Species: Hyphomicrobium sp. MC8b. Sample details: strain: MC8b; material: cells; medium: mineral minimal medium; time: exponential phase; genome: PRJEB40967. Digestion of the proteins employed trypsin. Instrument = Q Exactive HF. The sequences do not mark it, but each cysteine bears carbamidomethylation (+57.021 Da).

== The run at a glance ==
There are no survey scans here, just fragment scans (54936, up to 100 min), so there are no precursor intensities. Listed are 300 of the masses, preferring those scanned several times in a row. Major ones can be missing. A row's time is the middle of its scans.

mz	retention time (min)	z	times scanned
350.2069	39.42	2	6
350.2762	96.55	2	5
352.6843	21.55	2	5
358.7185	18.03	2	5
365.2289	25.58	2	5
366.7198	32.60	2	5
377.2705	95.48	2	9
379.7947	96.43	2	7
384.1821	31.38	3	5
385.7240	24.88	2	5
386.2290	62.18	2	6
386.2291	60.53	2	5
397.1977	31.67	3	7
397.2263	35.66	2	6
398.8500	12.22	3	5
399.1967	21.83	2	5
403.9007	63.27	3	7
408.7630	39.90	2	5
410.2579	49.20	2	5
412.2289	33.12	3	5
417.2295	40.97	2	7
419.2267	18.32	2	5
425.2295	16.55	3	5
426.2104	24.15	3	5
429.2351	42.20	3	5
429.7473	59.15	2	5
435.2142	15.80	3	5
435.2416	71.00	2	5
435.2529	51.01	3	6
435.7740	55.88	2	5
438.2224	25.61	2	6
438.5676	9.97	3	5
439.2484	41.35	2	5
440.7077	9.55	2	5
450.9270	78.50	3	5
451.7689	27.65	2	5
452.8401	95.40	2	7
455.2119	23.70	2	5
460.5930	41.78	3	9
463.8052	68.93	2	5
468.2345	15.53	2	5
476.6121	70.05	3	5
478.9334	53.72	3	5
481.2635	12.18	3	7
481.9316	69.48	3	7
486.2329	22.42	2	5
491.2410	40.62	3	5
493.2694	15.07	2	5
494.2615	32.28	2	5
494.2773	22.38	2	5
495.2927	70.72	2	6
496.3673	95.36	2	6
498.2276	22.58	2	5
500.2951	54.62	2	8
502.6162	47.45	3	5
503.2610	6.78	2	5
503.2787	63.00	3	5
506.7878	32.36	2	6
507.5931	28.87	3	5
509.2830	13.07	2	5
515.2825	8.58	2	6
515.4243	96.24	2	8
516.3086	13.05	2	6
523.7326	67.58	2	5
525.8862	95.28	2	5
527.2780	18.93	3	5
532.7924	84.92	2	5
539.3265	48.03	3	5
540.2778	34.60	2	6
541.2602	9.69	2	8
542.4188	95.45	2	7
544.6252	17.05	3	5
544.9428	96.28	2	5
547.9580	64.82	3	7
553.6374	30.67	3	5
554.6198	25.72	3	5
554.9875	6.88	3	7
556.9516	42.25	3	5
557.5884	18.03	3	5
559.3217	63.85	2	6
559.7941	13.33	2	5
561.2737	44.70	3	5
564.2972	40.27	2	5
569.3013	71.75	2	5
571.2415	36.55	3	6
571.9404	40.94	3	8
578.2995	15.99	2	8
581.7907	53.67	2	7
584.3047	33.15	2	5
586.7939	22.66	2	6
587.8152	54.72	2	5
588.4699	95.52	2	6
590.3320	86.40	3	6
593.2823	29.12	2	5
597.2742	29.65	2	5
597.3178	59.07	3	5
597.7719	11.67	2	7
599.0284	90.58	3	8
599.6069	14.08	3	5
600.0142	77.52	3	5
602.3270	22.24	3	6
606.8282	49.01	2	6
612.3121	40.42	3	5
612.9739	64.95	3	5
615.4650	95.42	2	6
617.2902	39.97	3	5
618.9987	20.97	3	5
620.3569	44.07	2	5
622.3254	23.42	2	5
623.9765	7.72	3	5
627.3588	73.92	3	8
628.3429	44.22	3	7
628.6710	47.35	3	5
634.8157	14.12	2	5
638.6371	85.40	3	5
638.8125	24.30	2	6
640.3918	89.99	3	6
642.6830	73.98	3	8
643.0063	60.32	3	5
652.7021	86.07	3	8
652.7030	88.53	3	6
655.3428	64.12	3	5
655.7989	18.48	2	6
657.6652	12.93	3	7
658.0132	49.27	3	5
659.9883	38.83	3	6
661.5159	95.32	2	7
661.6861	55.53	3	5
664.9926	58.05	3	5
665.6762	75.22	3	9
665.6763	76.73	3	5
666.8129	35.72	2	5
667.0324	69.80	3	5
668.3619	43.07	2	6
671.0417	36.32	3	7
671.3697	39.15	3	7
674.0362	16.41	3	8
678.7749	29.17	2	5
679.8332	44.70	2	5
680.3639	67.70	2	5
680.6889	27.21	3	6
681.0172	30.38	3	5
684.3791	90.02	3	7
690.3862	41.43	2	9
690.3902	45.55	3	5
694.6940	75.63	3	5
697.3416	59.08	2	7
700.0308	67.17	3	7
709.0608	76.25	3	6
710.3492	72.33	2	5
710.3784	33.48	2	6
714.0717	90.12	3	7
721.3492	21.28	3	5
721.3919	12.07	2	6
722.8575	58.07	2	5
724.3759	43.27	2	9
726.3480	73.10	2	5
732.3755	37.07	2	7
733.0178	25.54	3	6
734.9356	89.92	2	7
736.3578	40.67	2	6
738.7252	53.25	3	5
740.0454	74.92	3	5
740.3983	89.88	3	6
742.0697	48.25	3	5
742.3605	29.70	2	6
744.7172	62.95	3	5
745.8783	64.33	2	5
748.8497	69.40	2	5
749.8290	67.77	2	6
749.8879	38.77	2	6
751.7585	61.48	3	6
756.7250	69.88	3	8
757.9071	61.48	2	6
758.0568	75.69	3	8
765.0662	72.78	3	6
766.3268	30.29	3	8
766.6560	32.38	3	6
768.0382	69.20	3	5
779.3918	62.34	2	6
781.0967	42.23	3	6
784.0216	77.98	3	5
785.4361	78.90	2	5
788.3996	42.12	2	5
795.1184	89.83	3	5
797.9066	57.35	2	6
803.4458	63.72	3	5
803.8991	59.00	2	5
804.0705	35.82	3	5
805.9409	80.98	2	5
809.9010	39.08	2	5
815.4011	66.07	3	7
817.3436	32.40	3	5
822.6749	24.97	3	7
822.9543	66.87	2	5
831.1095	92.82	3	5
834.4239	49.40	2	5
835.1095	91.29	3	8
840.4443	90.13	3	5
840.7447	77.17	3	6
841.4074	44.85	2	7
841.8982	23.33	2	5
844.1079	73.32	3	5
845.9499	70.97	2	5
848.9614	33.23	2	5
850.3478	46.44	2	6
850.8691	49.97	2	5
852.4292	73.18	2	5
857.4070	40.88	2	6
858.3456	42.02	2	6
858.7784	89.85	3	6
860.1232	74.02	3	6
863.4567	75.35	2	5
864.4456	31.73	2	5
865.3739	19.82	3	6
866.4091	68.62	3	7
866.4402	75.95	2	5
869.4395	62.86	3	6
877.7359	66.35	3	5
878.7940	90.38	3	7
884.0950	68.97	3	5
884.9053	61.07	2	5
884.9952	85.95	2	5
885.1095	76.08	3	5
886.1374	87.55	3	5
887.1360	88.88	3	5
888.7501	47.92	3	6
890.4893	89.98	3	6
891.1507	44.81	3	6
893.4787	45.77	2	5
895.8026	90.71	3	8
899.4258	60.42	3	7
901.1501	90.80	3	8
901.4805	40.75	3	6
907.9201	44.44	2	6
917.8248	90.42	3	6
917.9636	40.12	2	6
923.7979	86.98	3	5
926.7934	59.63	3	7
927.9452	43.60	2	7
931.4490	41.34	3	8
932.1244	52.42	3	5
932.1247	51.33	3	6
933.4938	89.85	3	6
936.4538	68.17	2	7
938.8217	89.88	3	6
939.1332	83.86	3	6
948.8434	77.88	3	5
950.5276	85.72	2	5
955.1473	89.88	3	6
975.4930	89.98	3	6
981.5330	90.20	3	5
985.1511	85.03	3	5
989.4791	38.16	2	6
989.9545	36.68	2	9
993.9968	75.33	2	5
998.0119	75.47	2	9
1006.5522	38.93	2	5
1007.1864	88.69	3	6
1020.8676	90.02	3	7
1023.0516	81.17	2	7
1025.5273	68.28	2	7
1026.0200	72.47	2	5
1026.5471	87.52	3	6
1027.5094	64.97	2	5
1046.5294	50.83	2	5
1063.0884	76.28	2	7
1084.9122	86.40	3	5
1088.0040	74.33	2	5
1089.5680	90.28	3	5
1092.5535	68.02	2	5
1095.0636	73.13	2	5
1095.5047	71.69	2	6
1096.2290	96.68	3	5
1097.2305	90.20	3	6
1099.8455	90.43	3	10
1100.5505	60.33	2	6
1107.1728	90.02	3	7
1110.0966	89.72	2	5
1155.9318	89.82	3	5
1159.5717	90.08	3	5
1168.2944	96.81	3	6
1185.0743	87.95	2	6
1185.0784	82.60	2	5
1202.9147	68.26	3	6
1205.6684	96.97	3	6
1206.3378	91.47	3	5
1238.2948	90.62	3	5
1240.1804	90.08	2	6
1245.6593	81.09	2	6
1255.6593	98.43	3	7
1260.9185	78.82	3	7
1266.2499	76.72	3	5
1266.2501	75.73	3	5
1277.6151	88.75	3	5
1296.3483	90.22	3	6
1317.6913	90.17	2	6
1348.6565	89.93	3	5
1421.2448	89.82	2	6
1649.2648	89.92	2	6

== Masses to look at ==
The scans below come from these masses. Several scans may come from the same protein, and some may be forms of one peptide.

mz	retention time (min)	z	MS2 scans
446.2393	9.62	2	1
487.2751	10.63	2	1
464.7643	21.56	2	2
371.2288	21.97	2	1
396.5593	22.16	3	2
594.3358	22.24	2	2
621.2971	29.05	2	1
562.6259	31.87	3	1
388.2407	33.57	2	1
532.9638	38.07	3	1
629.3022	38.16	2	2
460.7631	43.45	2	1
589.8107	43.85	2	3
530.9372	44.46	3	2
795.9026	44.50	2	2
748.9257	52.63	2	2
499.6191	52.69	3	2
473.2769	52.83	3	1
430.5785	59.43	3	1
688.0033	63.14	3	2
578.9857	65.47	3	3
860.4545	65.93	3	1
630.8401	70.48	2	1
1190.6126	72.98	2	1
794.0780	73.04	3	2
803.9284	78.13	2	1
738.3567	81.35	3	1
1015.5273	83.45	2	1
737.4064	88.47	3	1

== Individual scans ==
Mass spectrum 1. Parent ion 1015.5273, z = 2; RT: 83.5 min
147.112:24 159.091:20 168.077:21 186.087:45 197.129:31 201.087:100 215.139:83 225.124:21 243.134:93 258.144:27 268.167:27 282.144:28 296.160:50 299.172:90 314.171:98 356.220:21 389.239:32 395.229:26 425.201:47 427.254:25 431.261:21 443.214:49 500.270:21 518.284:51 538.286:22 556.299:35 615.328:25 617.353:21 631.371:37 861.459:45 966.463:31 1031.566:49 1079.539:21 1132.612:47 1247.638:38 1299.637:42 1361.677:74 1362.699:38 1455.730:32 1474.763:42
Assigned peaks: 147.112: y1 +K, 389.239: y3 +IE, 518.284: y4 +E, 631.371: y5 +I, 861.459: y7 +TE, 1031.566: y9 +GL, 1132.612: y10 +T, 1247.638: y11 +D, 1361.677: y12 +N, 1474.763: y13 +L, 243.134: b2 +EL, 314.171: b3 +A, 443.214: b4 +E, 556.299: b5 +L, 258.144: y2-H2O, 500.270: y4-H2O, 225.124: b2-H2O, 296.160: b3-H2O, 425.201: b4-H2O, 538.286: b5-H2O, 215.139: a2, 201.087: int AE, 356.220: int ELL, 427.254: int LAEL
Possible peptides: {"ELAELLNDTGLTEIEIEK": "99%"}
From: Biotin carboxyl carrier protein of acetyl-CoA carboxylase (HYPDE_27673, N0B159, Hyphomicrobium denitrificans)

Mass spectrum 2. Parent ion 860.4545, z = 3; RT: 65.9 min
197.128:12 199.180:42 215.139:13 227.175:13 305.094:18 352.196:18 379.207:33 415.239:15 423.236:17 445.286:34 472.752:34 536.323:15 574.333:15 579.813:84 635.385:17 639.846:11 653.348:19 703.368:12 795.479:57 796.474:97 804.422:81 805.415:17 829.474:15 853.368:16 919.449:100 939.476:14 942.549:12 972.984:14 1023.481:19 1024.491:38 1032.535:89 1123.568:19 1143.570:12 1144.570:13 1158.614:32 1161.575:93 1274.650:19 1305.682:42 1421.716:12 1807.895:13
Assigned peaks: 445.286: y4, 574.333: y5 +E, 703.368: y6 +E, 804.422: y7 +T, 1032.535: y9 +VD(+14.02), 1161.575: y10 +E, 1274.650: y11 +I, 1421.716: y12 +F, 1807.895: y16, 972.984: y17^2+ +H, 215.139: b2 +LT, 352.196: b3 +H, 423.236: b4 +A, 536.323: b5 +L, 635.385: b6 +V, 829.474: b8 +HG, 415.239: b8^2+, 942.549: b9 +I, 1158.614: b11 +TD, 579.813: b11^2+, 1305.682: b12 +F, 653.348: b12^2+, 1143.570: y10-H2O, 1144.570: y10-NH3, 197.128: b2-H2O
Possible peptides: {"LTHALVHGITDFIEVD(+14.02)TEEARAK": "35%", "LTHALVHGITDFIE(+14.02)VDTEEARAK": "35%"}
The peaks do not settle the modification site.
From: Methionine synthase (SAMN04488557_4054, A0A1I7NWL2, Hyphomicrobium facile), if the peptide is right

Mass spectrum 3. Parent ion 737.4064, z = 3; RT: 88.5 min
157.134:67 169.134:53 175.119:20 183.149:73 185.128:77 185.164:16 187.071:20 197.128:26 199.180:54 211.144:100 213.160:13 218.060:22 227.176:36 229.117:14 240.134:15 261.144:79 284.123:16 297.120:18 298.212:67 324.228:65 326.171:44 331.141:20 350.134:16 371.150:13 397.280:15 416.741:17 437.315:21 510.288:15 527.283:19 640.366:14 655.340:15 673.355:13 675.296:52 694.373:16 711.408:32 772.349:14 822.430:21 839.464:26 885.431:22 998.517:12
Assigned peaks: 261.144: y2 +IE, 185.128: b2 +AI, 298.212: b3 +L, 397.280: b4 +V, 640.366: b6 +EN, 711.408: b7 +A, 839.464: b8 +Q, 694.373: b7-NH3, 822.430: b8-NH3, 157.134: a2, 284.123: int GEP, 324.228: int PLI, 326.171: int PVE, 350.134: int EYG, 437.315: int PLII, 675.296: int PVEYGE
Possible peptides: {"AILVENAQPVEYGEPLIIIE": "90%"}
From: Biotin carboxyl carrier protein of acetyl-CoA carboxylase (HYPDE_27673, N0B159, Hyphomicrobium denitrificans)

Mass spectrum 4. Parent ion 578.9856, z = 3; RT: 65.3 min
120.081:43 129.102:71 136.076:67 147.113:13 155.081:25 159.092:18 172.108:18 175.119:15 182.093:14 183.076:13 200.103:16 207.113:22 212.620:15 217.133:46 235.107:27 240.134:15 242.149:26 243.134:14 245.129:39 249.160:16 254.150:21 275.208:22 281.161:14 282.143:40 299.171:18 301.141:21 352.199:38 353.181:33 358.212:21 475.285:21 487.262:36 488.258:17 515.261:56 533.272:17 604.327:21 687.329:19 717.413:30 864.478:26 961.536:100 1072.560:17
Assigned peaks: 147.113: y1 +K, 275.208: y2 +K, 475.285: y4 +AE, 604.327: y5 +E, 717.413: y6 +L, 864.478: y7 +F, 961.536: y8 +P, 200.103: b2 +QA, 299.171: b3 +V, 533.272: b5 +AY, 129.102: y1-H2O, 1072.560: y9-NH3, 182.093: b2-H2O, 183.076: b2-NH3, 281.161: b3-H2O, 282.143: b3-NH3, 352.199: b4-H2O, 353.181: b4-NH3, 515.261: b5-H2O, 172.108: a2, 207.113: int AY-CO, 217.133: int PF-CO, 235.107: int AY, 242.149: int LQ, 243.134: int LE, 245.129: int PF, 358.212: int PFL, 120.081: F immonium, 136.076: Y immonium
Possible peptides: {"QAVAYLQPFLEAEKK": "99%"}
From: a variant or close relative of Methionine synthase (SAMN04488557_4054, A0A1I7NWL2, Hyphomicrobium facile)

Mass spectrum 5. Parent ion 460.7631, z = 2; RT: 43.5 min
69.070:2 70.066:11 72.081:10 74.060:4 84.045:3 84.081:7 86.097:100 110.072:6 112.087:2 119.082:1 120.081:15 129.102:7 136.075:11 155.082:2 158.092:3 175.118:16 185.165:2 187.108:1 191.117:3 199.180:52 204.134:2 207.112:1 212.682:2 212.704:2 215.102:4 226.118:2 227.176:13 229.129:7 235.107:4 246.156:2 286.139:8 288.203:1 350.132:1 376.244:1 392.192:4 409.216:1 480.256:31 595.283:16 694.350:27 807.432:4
Assigned peaks: 175.118: y1 +R, 246.156: y2 +A, 409.216: y3 +Y, 480.256: y4 +A, 595.283: y5 +D, 694.350: y6 +V, 807.432: y7 +I, 227.176: b2 +LI, 158.092: y1-NH3, 229.129: y2-NH3, 392.192: y3-NH3, 199.180: a2, 187.108: int VD-CO, 207.112: int AY-CO, 215.102: int VD, 235.107: int AY, 286.139: int VDA, 350.132: int DAY, 72.081: V immonium, 86.097: L/I immonium, 112.087: R-NH3 immonium, 136.075: Y immonium
Possible peptides: {"LIVDAYAR": "99%"}
From: Protein HflC (SAMN04488557_2655, A0A1I7NPX8, Hyphomicrobium facile)

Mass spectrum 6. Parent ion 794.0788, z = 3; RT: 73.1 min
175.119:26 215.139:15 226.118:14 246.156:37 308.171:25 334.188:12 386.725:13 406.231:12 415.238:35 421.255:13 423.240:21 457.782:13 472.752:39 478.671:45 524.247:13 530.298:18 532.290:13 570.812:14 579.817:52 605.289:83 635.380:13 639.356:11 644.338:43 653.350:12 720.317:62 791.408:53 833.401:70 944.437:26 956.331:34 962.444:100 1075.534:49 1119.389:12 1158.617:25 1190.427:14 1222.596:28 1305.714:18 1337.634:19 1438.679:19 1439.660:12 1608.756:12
Assigned peaks: -
Possible peptides: unidentified

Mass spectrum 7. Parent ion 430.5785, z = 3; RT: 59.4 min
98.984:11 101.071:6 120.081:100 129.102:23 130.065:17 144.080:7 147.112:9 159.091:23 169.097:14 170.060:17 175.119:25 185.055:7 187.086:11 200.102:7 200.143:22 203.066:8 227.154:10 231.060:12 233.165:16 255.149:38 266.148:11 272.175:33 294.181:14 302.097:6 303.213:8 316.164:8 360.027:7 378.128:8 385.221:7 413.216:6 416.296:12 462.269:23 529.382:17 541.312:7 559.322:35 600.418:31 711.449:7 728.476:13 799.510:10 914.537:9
Assigned peaks: 175.119: y1 +R, 303.213: y2 +K, 416.296: y3 +L, 529.382: y4 +L, 600.418: y5 +A, 728.476: y6 +Q, 799.510: y7 +A, 914.537: y8 +D, 711.449: y6-NH3, 233.165: a2, 200.102: int AQ, 203.066: int DD-CO, 231.060: int DD, 302.097: int DDA, 378.128: int FDD, 101.071: Q immonium, 120.081: F immonium
Possible peptides: {"LFDDAQALLKR": "99%"}
From: Methionine synthase (SAMN04488557_4054, A0A1I7NWL2, Hyphomicrobium facile)

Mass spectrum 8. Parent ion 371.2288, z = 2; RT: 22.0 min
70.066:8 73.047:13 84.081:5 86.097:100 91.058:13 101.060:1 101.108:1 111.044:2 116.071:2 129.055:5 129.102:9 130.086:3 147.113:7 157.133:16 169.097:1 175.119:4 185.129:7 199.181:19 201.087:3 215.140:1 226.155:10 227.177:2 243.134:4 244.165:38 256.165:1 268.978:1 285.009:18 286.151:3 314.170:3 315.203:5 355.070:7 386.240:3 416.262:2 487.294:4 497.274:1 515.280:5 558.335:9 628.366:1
Assigned peaks: 147.113: y1 +K, 244.165: y2 +P, 315.203: y3 +A, 386.240: y4 +A, 515.280: y5 +E, 628.366: y6 +L, 227.177: b2 +LL, 129.102: y1-H2O, 130.086: y1-NH3, 226.155: y2-H2O, 497.274: y5-H2O, 199.181: a2, 169.097: int AP, 201.087: int EA, 215.140: int LE-CO, 243.134: int LE, 314.170: int LEA, 70.066: P immonium, 84.081: K-NH3 immonium, 86.097: L/I immonium, 101.108: K immonium
Possible peptides: {"LLEAAPK": "99%"}
From: Methionine synthase (SAMN04488557_4054, A0A1I7NWL2, Hyphomicrobium facile)

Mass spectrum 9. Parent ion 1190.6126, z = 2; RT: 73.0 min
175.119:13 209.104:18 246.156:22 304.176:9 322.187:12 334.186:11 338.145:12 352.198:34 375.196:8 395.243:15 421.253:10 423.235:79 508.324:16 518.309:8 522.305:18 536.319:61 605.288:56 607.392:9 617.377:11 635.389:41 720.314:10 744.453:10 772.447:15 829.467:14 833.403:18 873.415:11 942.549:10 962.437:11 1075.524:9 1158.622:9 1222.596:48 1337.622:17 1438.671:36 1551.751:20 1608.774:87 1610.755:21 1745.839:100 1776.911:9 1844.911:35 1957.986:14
Assigned peaks: -
Possible peptides: unidentified

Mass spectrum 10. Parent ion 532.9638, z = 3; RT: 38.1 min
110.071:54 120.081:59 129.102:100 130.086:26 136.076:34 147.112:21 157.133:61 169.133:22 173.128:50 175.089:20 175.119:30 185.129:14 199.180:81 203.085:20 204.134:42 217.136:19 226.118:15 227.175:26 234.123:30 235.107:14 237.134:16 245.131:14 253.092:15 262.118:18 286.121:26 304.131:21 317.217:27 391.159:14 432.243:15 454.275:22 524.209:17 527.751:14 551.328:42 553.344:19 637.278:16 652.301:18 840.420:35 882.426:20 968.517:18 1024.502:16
Assigned peaks: 147.112: y1 +K, 204.134: y2 +G, 317.217: y3 +I, 432.243: y4 +D, 840.420: y8, 968.517: y9 +K, 227.175: b2 +IL, 129.102: y1-H2O, 130.086: y1-NH3, 199.180: a2, 286.121: int MAT-H2O, 304.131: int MAT, 110.071: H immonium
Possible peptides: {"ILMATVKGDVHDIGK": "99%"}
From: Methionine synthase (SAMN04488557_4054, A0A1I7NWL2, Hyphomicrobium facile)

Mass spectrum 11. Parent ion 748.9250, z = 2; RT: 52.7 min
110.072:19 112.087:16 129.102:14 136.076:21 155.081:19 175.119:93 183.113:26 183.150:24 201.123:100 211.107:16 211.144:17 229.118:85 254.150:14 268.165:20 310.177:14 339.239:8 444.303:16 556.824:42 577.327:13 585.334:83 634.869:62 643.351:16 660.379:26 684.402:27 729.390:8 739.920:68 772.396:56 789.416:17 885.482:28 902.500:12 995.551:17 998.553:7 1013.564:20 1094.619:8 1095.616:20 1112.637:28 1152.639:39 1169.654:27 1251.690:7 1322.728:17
Assigned peaks: 175.119: y1 +R, 444.303: y3 +IR, 660.379: y5 +SE, 789.416: y6 +E, 902.500: y7 +I, 1112.637: y9 +PL, 556.824: y9^2+, 1169.654: y10 +G, 585.334: y10^2+, 634.869: y11^2+ +V, 684.402: y12^2+ +V, 229.118: b2 +EV, 1322.728: b12, 643.351: y5-NH3, 772.396: y6-NH3, 885.482: y7-NH3, 998.553: y8-NH3, 1094.619: y9-H2O, 1095.616: y9-NH3, 1152.639: y10-NH3, 1251.690: y11-NH3, 211.107: b2-H2O, 310.177: b3-H2O, 577.327: b6-H2O, 201.123: a2, 739.920: precursor-H2O^2+, 155.081: int GP, 183.150: int PL-CO, 211.144: int PL, 254.150: int VGP, 268.165: int GPL, 112.087: R-NH3 immonium
Possible peptides: {"EVVGPLIESEIRR": "99%"}
From: Protein HflC (SAMN04488557_2655, A0A1I7NPX8, Hyphomicrobium facile)

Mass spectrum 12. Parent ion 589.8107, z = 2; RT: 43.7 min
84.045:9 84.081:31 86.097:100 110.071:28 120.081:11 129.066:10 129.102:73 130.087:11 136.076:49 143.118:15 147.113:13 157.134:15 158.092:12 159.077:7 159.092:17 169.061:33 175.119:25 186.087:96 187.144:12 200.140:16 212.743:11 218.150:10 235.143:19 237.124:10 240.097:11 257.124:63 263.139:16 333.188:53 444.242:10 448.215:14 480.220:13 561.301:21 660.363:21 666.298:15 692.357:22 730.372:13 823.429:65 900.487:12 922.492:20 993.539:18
Assigned peaks: 175.119: y1 +R, 333.188: y3 +AS, 448.215: y4 +D, 561.301: y5 +L, 660.363: y6 +V, 823.429: y7 +Y, 922.492: y8 +V, 993.539: y9 +A, 186.087: b2 +GQ, 257.124: b3 +A, 169.061: b2-NH3, 240.097: b3-NH3, 158.092: a2, 159.077: int AS, 235.143: int VY-CO, 263.139: int VY, 84.045: Q-NH3 immonium, 86.097: L/I immonium, 136.076: Y immonium
Possible peptides: {"GQAVYVLDASR": "99%"}
From: Methionine synthase (SAMN04488557_4054, A0A1I7NWL2, Hyphomicrobium facile)

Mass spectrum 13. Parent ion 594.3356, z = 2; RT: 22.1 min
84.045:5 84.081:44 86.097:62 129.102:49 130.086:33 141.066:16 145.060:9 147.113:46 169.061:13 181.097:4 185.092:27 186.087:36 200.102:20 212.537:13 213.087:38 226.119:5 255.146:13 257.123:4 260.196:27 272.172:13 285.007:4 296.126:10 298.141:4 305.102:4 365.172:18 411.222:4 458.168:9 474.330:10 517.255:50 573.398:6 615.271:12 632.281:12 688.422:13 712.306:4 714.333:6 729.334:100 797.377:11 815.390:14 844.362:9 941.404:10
Assigned peaks: 147.113: y1 +K, 260.196: y2 +I, 474.330: y4 +TI, 573.398: y5 +V, 688.422: y6 +D, 186.087: b2 +AN, 257.123: b3 +A, 615.271: b6 +DKD, 714.333: b7 +V, 815.390: b8 +T, 129.102: y1-H2O, 130.086: y1-NH3, 169.061: b2-NH3, 797.377: b8-H2O, 84.081: K-NH3 immonium, 86.097: L/I immonium
Possible peptides: {"ANADKDVTIIK": "99%"}
From: Protein HflC (SAMN04488557_2655, A0A1I7NPX8, Hyphomicrobium facile)
Likely co-fragmented peptide: SGTPDPDMNPR, charge 2, m/z 593.76; its peaks: 145.060: b2, 272.172: y2, 517.255: y4, 632.281: y5, 729.334: y6, 844.362: y7

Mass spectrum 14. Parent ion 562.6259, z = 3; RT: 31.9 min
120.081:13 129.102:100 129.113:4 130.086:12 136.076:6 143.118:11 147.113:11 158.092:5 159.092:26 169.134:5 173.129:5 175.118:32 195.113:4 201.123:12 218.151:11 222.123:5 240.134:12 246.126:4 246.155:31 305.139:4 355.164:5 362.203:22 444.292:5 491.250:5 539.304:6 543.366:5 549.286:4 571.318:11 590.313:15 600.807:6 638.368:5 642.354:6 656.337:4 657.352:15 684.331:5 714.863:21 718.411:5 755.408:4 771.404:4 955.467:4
Assigned peaks: 175.118: y1 +R, 246.155: y2 +A, 571.318: y5 +PVE, 642.354: y6 +A, 771.404: y7 +E, 600.807: y10^2+ +SWR, 657.352: y11^2+ +L, 714.863: y12^2+ +D, 656.337: b11^2+, 158.092: y1-NH3, 240.134: b2-H2O, 355.164: b3-H2O, 129.113: R immonium, 159.092: W immonium
Possible peptides: {"EKDLSWREAPVEAR": "99%"}
From: Methionine synthase (SAMN04488557_4054, A0A1I7NWL2, Hyphomicrobium facile)

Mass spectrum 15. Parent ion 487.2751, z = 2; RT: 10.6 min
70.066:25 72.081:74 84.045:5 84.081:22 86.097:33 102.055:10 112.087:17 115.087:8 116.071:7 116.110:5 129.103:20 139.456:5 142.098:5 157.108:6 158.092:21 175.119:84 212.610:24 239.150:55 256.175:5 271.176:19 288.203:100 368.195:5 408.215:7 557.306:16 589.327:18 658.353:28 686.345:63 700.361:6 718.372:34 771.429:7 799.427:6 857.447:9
Assigned peaks: 175.119: y1 +R, 288.203: y2 +L, 589.327: y5 +ATE, 718.372: y6 +E, 256.175: b2 +VR, 557.306: b5 +EAT, 686.345: b6 +E, 799.427: b7 +L, 157.108: y1-H2O, 158.092: y1-NH3, 271.176: y2-NH3, 700.361: y6-H2O, 857.447: y7-NH3, 239.150: b2-NH3, 368.195: b3-NH3, 658.353: a6, 771.429: a7, 72.081: V immonium, 84.045: E-H2O immonium, 86.097: L/I immonium, 102.055: E immonium, 112.087: R-NH3 immonium
Possible peptides: {"VREATELR": "99%"}
From: Protein HflC (SAMN04488557_2655, A0A1I7NPX8, Hyphomicrobium facile)

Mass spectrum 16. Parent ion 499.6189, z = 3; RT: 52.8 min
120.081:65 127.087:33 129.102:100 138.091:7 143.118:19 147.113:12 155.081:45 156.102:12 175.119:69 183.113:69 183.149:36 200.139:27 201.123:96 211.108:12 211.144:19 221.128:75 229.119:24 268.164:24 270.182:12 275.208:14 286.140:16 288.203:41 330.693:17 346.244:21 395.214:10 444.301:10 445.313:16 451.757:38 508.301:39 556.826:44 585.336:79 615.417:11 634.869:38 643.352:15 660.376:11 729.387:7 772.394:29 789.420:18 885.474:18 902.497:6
Same neutral mass as scan 11, at another charge and at about the same time. The peaks in common include scan 11's y1, y3, y5, y6, y7, y9^2+, y10^2+ and y11^2+.
Assigned peaks: 175.119: y1 +R, 444.301: y3 +IR, 660.376: y5 +SE, 330.693: y5^2+, 789.420: y6 +E, 395.214: y6^2+, 902.497: y7 +I, 451.757: y7^2+, 508.301: y8^2+ +L, 556.826: y9^2+ +P, 585.336: y10^2+ +G, 634.869: y11^2+ +V, 229.119: b2 +EV, 643.352: y5-NH3, 772.394: y6-NH3, 885.474: y7-NH3, 211.108: b2-H2O, 201.123: a2, 127.087: int GP-CO, 155.081: int GP, 183.149: int PL-CO, 211.144: int PL, 268.164: int GPL
Possible peptides: {"EVVGPLIESEIRR": "99%"}
From: Protein HflC (SAMN04488557_2655, A0A1I7NPX8, Hyphomicrobium facile)

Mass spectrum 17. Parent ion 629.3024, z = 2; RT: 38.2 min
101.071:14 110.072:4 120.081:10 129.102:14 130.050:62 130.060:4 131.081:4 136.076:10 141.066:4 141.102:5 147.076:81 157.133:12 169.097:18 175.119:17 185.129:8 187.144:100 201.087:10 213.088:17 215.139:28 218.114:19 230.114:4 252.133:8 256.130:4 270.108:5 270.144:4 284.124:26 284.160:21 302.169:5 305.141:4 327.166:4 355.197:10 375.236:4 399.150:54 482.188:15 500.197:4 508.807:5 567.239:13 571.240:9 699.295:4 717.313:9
Assigned peaks: -
Possible peptides: no confident match

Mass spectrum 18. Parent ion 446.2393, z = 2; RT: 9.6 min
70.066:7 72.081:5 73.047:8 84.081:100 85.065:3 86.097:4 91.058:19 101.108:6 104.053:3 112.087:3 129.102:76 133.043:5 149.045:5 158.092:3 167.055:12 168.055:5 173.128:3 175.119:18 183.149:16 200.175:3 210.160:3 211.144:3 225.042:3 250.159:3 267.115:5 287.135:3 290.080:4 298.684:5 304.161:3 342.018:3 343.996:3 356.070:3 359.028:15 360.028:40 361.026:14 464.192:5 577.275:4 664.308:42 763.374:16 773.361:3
Assigned peaks: 175.119: y1 +R, 304.161: y2 +E, 464.192: y3 +C, 577.275: y4 +I, 664.308: y5 +S, 763.374: y6 +V, 158.092: y1-NH3, 287.135: y2-NH3, 210.160: b2-H2O, 211.144: b2-NH3, 101.108: a1, 200.175: a2, 72.081: V immonium, 84.081: K-NH3 immonium, 86.097: L/I immonium, 112.087: R-NH3 immonium, 133.043: C(cam) immonium
Possible peptides: {"KVSICER": "99%"}
From: Methionine synthase (SAMN04488557_4054, A0A1I7NWL2, Hyphomicrobium facile)

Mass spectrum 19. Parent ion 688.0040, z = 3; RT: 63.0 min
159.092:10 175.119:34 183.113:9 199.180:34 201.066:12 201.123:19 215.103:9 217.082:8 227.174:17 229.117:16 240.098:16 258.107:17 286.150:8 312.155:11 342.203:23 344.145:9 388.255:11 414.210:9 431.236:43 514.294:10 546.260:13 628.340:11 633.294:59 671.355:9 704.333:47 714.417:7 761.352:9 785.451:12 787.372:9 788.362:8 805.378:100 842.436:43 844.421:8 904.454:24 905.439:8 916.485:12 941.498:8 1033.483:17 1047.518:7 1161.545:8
Assigned peaks: 175.119: y1 +R, 431.236: y3 +QQ, 546.260: y4 +D, 633.294: y5 +S, 704.333: y6 +A, 805.378: y7 +T, 904.454: y8 +V, 1033.483: y9 +E, 1161.545: y10 +Q, 227.174: b2 +IL, 342.203: b3 +D, 671.355: b6 +LDT, 286.150: y2-NH3, 414.210: y3-NH3, 787.372: y7-H2O, 788.362: y7-NH3, 199.180: a2, 183.113: int VT-H2O, 201.123: int VT, 217.082: int DT, 229.117: int LD, 240.098: int EQ-H2O, 258.107: int EQ, 344.145: int DLD
Possible peptides: {"ILDLDTTEQEVTASDQQR": "99%"}
From: Protein HflC (SAMN04488557_2655, A0A1I7NPX8, Hyphomicrobium facile)

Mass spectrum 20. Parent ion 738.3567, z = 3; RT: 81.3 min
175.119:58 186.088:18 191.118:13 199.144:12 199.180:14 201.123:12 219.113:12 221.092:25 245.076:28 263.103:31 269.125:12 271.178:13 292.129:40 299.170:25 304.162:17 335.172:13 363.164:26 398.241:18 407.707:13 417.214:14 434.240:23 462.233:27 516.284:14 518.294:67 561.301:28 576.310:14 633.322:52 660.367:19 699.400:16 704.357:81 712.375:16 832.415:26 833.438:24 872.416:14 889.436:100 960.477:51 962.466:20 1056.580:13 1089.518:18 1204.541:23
Assigned peaks: -
Possible peptides: not identified

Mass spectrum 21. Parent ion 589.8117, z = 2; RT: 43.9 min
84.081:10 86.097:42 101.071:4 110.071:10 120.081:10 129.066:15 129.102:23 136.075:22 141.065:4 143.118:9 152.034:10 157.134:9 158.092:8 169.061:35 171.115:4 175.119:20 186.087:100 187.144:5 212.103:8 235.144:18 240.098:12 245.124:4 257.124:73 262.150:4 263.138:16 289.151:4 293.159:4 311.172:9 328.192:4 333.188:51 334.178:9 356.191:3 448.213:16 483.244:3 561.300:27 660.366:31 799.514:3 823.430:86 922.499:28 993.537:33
Same precursor as scan 12 and at about the same time. The peaks in common include that scan's y1, y3, y4, y5, y6, y7, y8 and y9.
Assigned peaks: 175.119: y1 +R, 262.150: y2 +S, 333.188: y3 +A, 448.213: y4 +D, 561.300: y5 +L, 660.366: y6 +V, 823.430: y7 +Y, 922.499: y8 +V, 993.537: y9 +A, 186.087: b2 +GQ, 257.124: b3 +A, 356.191: b4 +V, 245.124: y2-NH3, 169.061: b2-NH3, 240.098: b3-NH3, 158.092: a2, 235.144: int VY-CO, 263.138: int VY, 334.178: int AVY, 86.097: L/I immonium, 101.071: Q immonium, 136.075: Y immonium
Possible peptides: {"GQAVYVLDASR": "99%"}
From: Methionine synthase (SAMN04488557_4054, A0A1I7NWL2, Hyphomicrobium facile)

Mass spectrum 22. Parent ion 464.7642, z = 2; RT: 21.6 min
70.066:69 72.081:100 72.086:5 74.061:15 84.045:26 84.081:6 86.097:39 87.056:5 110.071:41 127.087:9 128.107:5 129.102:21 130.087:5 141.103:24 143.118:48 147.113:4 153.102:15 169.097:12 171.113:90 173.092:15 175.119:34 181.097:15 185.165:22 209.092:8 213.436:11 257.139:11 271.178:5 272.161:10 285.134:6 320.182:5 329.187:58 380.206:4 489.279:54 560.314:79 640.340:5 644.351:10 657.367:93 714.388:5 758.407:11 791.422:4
Assigned peaks: 175.119: y1 +R, 489.279: y4 +SNL, 560.314: y5 +A, 657.367: y6 +P, 329.187: y6^2+, 758.407: y7 +T, 171.113: b2 +VA, 272.161: b3 +T, 271.178: y2-NH3, 640.340: y6-NH3, 320.182: y6-H2O^2+, 153.102: b2-H2O, 143.118: a2, 141.103: int PA-CO, 169.097: int PA, 173.092: int AT, 70.066: P immonium, 72.081: V immonium, 74.061: T immonium, 86.097: L/I immonium, 87.056: N immonium
Possible peptides: {"VATPASNLR": "99%"}

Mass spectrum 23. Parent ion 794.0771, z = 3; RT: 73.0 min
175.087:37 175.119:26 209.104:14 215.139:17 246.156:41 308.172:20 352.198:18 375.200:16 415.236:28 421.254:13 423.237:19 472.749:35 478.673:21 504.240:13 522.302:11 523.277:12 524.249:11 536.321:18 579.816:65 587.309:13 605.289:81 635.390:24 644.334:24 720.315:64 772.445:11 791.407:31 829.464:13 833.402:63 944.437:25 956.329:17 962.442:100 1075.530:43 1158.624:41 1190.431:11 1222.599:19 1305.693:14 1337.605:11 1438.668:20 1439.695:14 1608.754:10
Assigned peaks: 175.119: y1 +R, 246.156: y2 +A, 375.200: y3 +E, 504.240: y4 +E, 605.289: y5 +T, 833.402: y7 +VD(+14.02), 962.442: y8 +E, 1075.530: y9 +I, 1222.599: y10 +F, 1337.605: y11 +D, 1438.668: y12 +T, 215.139: b2 +LT, 352.198: b3 +H, 423.237: b4 +A, 536.321: b5 +L, 635.390: b6 +V, 772.445: b7 +H, 829.464: b8 +G, 415.236: b8^2+, 522.302: b10^2+ +IT, 1158.624: b11 +D, 579.816: b11^2+, 1305.693: b12 +F, 944.437: y8-H2O, 209.104: int HA, 308.172: int HGI, 421.254: int HALV
Possible peptides: {"LTHALVHGITDFIEVD(+14.02)TEEAR": "30%", "LTHALVHGITDFIE(+14.02)VDTEEAR": "20%"}
The peaks do not settle the modification site.
From: Methionine synthase (SAMN04488557_4054, A0A1I7NWL2, Hyphomicrobium facile), if the peptide is right

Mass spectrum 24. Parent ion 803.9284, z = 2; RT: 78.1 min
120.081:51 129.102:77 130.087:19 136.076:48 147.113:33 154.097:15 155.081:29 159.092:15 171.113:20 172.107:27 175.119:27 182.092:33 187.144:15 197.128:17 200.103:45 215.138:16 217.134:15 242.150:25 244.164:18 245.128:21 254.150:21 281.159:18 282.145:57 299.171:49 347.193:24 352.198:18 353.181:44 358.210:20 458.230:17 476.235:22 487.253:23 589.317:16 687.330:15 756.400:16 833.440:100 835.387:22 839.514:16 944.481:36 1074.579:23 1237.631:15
Against scan 4, the neutral mass is about 128.09 Da lighter. The peaks in common include that scan's b2, b3 and y1. Moved by the same mass: that scan's y4 to 347.193 (y3 here), y5 to 476.235 (y4 here), y6 to 589.317 (y5 here), y8 to 833.440 (y7 here).
Assigned peaks: 147.113: y1 +K, 347.193: y3 +AE, 476.235: y4 +E, 589.317: y5 +L, 833.440: y7 +PF, 1074.579: y9 +LQ, 1237.631: y10 +Y, 200.103: b2 +QA, 299.171: b3 +V, 129.102: y1-H2O, 130.087: y1-NH3, 458.230: y4-H2O, 944.481: y8-NH3, 182.092: b2-H2O, 281.159: b3-H2O, 282.145: b3-NH3, 352.198: b4-H2O, 353.181: b4-NH3, 756.400: b7-H2O, 172.107: a2, 171.113: int AV, 217.134: int PF-CO, 242.150: int LQ, 245.128: int PF, 358.210: int PFL, 487.253: int PFLE, 687.330: int PFLEAE, 120.081: F immonium, 136.076: Y immonium
Possible peptides: {"QAVAYLQPFLEAEK": "99%"}
From: a variant or close relative of Methionine synthase (SAMN04488557_4054, A0A1I7NWL2, Hyphomicrobium facile)

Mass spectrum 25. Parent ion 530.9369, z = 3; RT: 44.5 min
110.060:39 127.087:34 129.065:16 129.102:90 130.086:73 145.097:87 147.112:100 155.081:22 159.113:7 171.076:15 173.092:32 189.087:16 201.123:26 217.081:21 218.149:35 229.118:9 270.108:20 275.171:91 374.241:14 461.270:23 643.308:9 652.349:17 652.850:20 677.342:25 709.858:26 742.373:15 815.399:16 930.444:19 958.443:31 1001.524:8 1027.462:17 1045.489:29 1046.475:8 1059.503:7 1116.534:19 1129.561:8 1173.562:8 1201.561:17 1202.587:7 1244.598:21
Assigned peaks: 147.112: y1 +K, 218.149: y2 +A, 275.171: y3 +G, 374.241: y4 +V, 461.270: y5 +S, 677.342: y7 +SE, 652.349: y12^2+, 709.858: y13^2+ +D, 173.092: b2 +AT, 129.102: y1-H2O, 130.086: y1-NH3, 201.123: y2-NH3, 1173.562: y11-NH3, 155.081: b2-H2O, 270.108: b3-H2O, 145.097: a2, 129.065: int GA, 189.087: int TD-CO, 217.081: int TD, 229.118: int DL, 652.850: y12^2+ isotope
Possible peptides: {"ATDLEREVSESVGAK": "99%"}

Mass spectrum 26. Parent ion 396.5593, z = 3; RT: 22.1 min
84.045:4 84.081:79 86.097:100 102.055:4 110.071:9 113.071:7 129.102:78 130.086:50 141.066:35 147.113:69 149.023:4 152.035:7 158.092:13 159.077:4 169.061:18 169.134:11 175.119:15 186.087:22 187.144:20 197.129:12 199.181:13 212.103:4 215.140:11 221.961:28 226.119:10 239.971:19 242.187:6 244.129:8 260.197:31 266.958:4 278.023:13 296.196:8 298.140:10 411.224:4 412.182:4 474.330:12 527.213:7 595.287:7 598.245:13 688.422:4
Same neutral mass as scan 13, in a different charge state and at about the same time. Recurring here: that scan's b2, y1, y2, y4 and y6.
Assigned peaks: 147.113: y1 +K, 260.197: y2 +I, 187.144: y3^2+ +I, 474.330: y4 +T, 688.422: y6 +DV, 186.087: b2 +AN, 129.102: y1-H2O, 130.086: y1-NH3, 242.187: y2-H2O, 169.061: b2-NH3, 598.245: b6-NH3, 158.092: a2, 197.129: int TI-H2O, 215.140: int TI, 244.129: int DK, 84.081: K-NH3 immonium, 86.097: L/I immonium
Possible peptides: {"ANADKDVTIIK": "99%"}
From: Protein HflC (SAMN04488557_2655, A0A1I7NPX8, Hyphomicrobium facile)

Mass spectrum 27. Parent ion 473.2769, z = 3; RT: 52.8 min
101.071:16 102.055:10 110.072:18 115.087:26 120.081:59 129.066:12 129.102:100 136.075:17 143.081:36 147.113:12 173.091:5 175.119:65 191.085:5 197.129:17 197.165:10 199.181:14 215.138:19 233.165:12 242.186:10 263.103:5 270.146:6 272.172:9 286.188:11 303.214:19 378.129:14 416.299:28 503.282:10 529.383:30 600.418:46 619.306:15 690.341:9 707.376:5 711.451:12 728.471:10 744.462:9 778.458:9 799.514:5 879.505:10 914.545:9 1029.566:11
Compared with scan 7, the neutral mass is about 128.10 Da heavier. Recurring here: scan 7's y1, y2, y3, y4, y5, y6, y7 and y8.
Assigned peaks: 175.119: y1 +R, 303.214: y2 +K, 416.299: y3 +L, 529.383: y4 +L, 600.418: y5 +A, 728.471: y6 +Q, 799.514: y7 +A, 914.545: y8 +D, 1029.566: y9 +D, 242.186: b2 +KL, 619.306: b5 +FDD, 690.341: b6 +A, 286.188: y2-NH3, 711.451: y6-NH3, 263.103: int FD, 378.129: int FDD, 101.071: Q immonium, 120.081: F immonium
Possible peptides: {"KLFDDAQALLKR": "99%"}
From: Methionine synthase (SAMN04488557_4054, A0A1I7NWL2, Hyphomicrobium facile)

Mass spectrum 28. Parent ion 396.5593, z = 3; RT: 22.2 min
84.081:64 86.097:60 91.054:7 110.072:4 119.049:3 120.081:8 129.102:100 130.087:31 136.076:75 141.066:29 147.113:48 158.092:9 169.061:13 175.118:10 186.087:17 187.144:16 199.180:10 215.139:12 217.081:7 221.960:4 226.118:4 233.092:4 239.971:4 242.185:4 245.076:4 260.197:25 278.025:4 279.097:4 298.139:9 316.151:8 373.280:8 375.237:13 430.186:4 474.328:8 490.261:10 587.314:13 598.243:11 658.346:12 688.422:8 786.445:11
Same precursor as scan 26 and at about the same time. Recurring here: that scan's b2, y1, y2, y3^2+, y4 and y6.
Assigned peaks: 147.113: y1 +K, 260.197: y2 +I, 373.280: y3 +I, 187.144: y3^2+, 474.328: y4 +T, 688.422: y6 +DV, 186.087: b2 +AN, 129.102: y1-H2O, 130.087: y1-NH3, 242.185: y2-H2O, 169.061: b2-NH3, 598.243: b6-NH3, 158.092: a2, 298.139: int DVT-H2O, 316.151: int DVT, 84.081: K-NH3 immonium, 86.097: L/I immonium
Possible peptides: {"ANADKDVTIIK": "99%"}
From: Protein HflC (SAMN04488557_2655, A0A1I7NPX8, Hyphomicrobium facile)

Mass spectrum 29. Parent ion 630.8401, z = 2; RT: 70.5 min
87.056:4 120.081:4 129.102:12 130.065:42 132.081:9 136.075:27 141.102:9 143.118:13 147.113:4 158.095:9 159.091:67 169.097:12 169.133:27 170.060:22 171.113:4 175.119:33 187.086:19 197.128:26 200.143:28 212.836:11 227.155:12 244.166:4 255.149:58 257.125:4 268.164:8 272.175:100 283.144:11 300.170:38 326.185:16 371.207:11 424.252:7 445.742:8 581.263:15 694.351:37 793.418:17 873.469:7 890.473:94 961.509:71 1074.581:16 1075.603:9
Assigned peaks: 175.119: y1 +R, 581.263: y4 +NYE, 694.351: y5 +L, 793.418: y6 +V, 890.473: y7 +P, 445.742: y7^2+, 961.509: y8 +A, 300.170: b2 +WL, 371.207: b3 +A, 158.095: y1-NH3, 272.175: a2, 141.102: int AP-CO, 169.097: int AP, 169.133: int PV-CO, 197.128: int PV, 268.164: int APV, 424.252: int PVLN, 87.056: N immonium, 136.075: Y immonium, 159.091: W immonium
Possible peptides: {"WLAPVLNYER": "99%"}
From: Methionine synthase (SAMN04488557_4054, A0A1I7NWL2, Hyphomicrobium facile)

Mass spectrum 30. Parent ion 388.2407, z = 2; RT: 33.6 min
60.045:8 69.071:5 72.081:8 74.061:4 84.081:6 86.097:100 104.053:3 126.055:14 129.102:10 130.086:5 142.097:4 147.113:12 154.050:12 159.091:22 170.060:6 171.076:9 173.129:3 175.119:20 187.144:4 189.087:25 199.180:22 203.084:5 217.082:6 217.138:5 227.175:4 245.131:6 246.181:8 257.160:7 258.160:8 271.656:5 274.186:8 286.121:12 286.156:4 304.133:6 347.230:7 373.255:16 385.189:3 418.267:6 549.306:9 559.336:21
Assigned peaks: 147.113: y1 +K, 246.181: y2 +V, 347.230: y3 +T, 418.267: y4 +A, 549.306: y5 +M, 227.175: b2 +IL, 129.102: y1-H2O, 130.086: y1-NH3, 199.180: a2, 203.084: int MA, 217.138: int LM-CO, 245.131: int LM, 286.121: int MAT-H2O, 304.133: int MAT, 72.081: V immonium, 74.061: T immonium, 84.081: K-NH3 immonium, 86.097: L/I immonium, 104.053: M immonium
Possible peptides: {"ILMATVK": "99%"}
From: Methionine synthase (SAMN04488557_4054, A0A1I7NWL2, Hyphomicrobium facile)

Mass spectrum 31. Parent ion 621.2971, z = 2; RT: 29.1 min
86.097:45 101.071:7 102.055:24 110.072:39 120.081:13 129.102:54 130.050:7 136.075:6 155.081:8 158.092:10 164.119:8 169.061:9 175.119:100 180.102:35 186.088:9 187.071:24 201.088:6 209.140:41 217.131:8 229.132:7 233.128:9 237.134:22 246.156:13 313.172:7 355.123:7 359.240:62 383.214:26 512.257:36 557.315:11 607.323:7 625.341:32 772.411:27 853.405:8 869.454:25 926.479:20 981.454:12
Assigned peaks: 175.119: y1 +R, 246.156: y2 +A, 383.214: y3 +H, 512.257: y4 +E, 625.341: y5 +L, 313.172: y5^2+, 772.411: y6 +F, 869.454: y7 +P, 926.479: y8 +G, 187.071: b2 +EG, 158.092: y1-NH3, 229.132: y2-NH3, 169.061: b2-H2O, 355.123: b4-H2O, 102.055: a1, 155.081: int GP, 86.097: L/I immonium, 110.072: H immonium, 120.081: F immonium
Possible peptides: {"EGEGPFLEHAR": "99%"}
From: a variant or close relative of Methionine synthase (SAMN04488557_4054, A0A1I7NWL2, Hyphomicrobium facile)

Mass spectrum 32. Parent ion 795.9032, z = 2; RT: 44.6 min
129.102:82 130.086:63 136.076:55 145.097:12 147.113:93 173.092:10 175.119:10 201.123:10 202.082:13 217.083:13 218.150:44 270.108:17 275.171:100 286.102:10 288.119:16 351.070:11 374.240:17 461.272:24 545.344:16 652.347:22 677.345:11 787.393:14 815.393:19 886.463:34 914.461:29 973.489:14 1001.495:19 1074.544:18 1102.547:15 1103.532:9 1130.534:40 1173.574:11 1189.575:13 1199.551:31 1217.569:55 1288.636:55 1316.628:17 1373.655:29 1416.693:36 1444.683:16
The same neutral mass as scan 25, in a different charge state and at about the same time. Shared peaks include scan 25's b2, y1, y2, y3, y4, y5, y7 and y12^2+.
Assigned peaks: 147.113: y1 +K, 218.150: y2 +A, 275.171: y3 +G, 374.240: y4 +V, 461.272: y5 +S, 677.345: y7 +SE, 652.347: y12^2+, 173.092: b2 +AT, 288.119: b3 +D, 815.393: b7, 914.461: b8 +V, 1001.495: b9 +S, 1130.534: b10 +E, 1217.569: b11 +S, 1316.628: b12 +V, 1373.655: b13 +G, 1444.683: b14 +A, 129.102: y1-H2O, 130.086: y1-NH3, 201.123: y2-NH3, 1173.574: y11-NH3, 270.108: b3-H2O, 1199.551: b11-H2O, 145.097: a2, 886.463: a8, 973.489: a9, 1189.575: a11, 1288.636: a12, 1416.693: a14, 787.393: precursor-NH3^2+, 217.083: int TD
Possible peptides: {"ATDLEREVSESVGAK": "99%"}

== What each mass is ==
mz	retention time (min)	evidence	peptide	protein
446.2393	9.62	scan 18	KVSICER	Methionine synthase (A0A1I7NWL2)
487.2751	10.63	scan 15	VREATELR	Protein HflC (A0A1I7NPX8)
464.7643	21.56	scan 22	VATPASNLR	-
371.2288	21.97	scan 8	LLEAAPK	Methionine synthase (A0A1I7NWL2)
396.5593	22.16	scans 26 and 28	ANADKDVTIIK	Protein HflC (A0A1I7NPX8)
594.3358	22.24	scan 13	ANADKDVTIIK	Protein HflC (A0A1I7NPX8)
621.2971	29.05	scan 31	EGEGPFLEHAR	a variant or close relative of Methionine synthase (A0A1I7NWL2)
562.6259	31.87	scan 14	EKDLSWREAPVEAR	Methionine synthase (A0A1I7NWL2)
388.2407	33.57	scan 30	ILMATVK	Methionine synthase (A0A1I7NWL2)
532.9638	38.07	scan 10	ILMATVKGDVHDIGK	Methionine synthase (A0A1I7NWL2)
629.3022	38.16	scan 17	not assigned	-
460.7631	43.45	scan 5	LIVDAYAR	Protein HflC (A0A1I7NPX8)
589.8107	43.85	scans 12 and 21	GQAVYVLDASR	Methionine synthase (A0A1I7NWL2)
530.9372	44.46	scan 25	ATDLEREVSESVGAK	-
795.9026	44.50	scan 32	ATDLEREVSESVGAK	-
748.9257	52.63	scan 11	EVVGPLIESEIRR	Protein HflC (A0A1I7NPX8)
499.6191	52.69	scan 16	EVVGPLIESEIRR	Protein HflC (A0A1I7NPX8)
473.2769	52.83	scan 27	KLFDDAQALLKR	Methionine synthase (A0A1I7NWL2)
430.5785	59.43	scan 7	LFDDAQALLKR	Methionine synthase (A0A1I7NWL2)
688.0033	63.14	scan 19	ILDLDTTEQEVTASDQQR	Protein HflC (A0A1I7NPX8)
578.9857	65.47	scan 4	QAVAYLQPFLEAEKK	a variant or close relative of Methionine synthase (A0A1I7NWL2)
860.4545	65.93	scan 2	LTHALVHGITDFIEVD(+14.02)TEEARAK (only a guess)	Methionine synthase (A0A1I7NWL2), if the peptide is right
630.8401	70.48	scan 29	WLAPVLNYER	Methionine synthase (A0A1I7NWL2)
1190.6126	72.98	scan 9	not assigned	-
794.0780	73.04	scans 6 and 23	LTHALVHGITDFIEVD(+14.02)TEEAR (only a guess)	Methionine synthase (A0A1I7NWL2), if the peptide is right
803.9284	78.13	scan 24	QAVAYLQPFLEAEK	a variant or close relative of Methionine synthase (A0A1I7NWL2)
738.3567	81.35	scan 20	not assigned	-
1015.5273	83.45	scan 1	ELAELLNDTGLTEIEIEK	Biotin carboxyl carrier protein of acetyl-CoA carboxylase (N0B159)
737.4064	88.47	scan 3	AILVENAQPVEYGEPLIIIE	Biotin carboxyl carrier protein of acetyl-CoA carboxylase (N0B159)

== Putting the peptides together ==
- Scans 1 and 3: 2 peptides of Biotin carboxyl carrier protein of acetyl-CoA carboxylase (HYPDE_27673, N0B159, Hyphomicrobium denitrificans). These scans cover residues 20-37 and 144-163 of its 163 residues.
- Scans 4, 7, 8, 10, 12, 14, 18, 21, 24, 27, 29, 30 and 31: 12 peptides of Methionine synthase (SAMN04488557_4054, A0A1I7NWL2, Hyphomicrobium facile) or of its close relatives. Scans 2 and 23 may belong here too.
- Scans 5, 11, 13, 15, 16, 19, 26 and 28: 5 peptides of Protein HflC (SAMN04488557_2655, A0A1I7NPX8, Hyphomicrobium facile). These scans cover residues 66-91, 112-124, 188-195 and 207-217 of its 299 residues.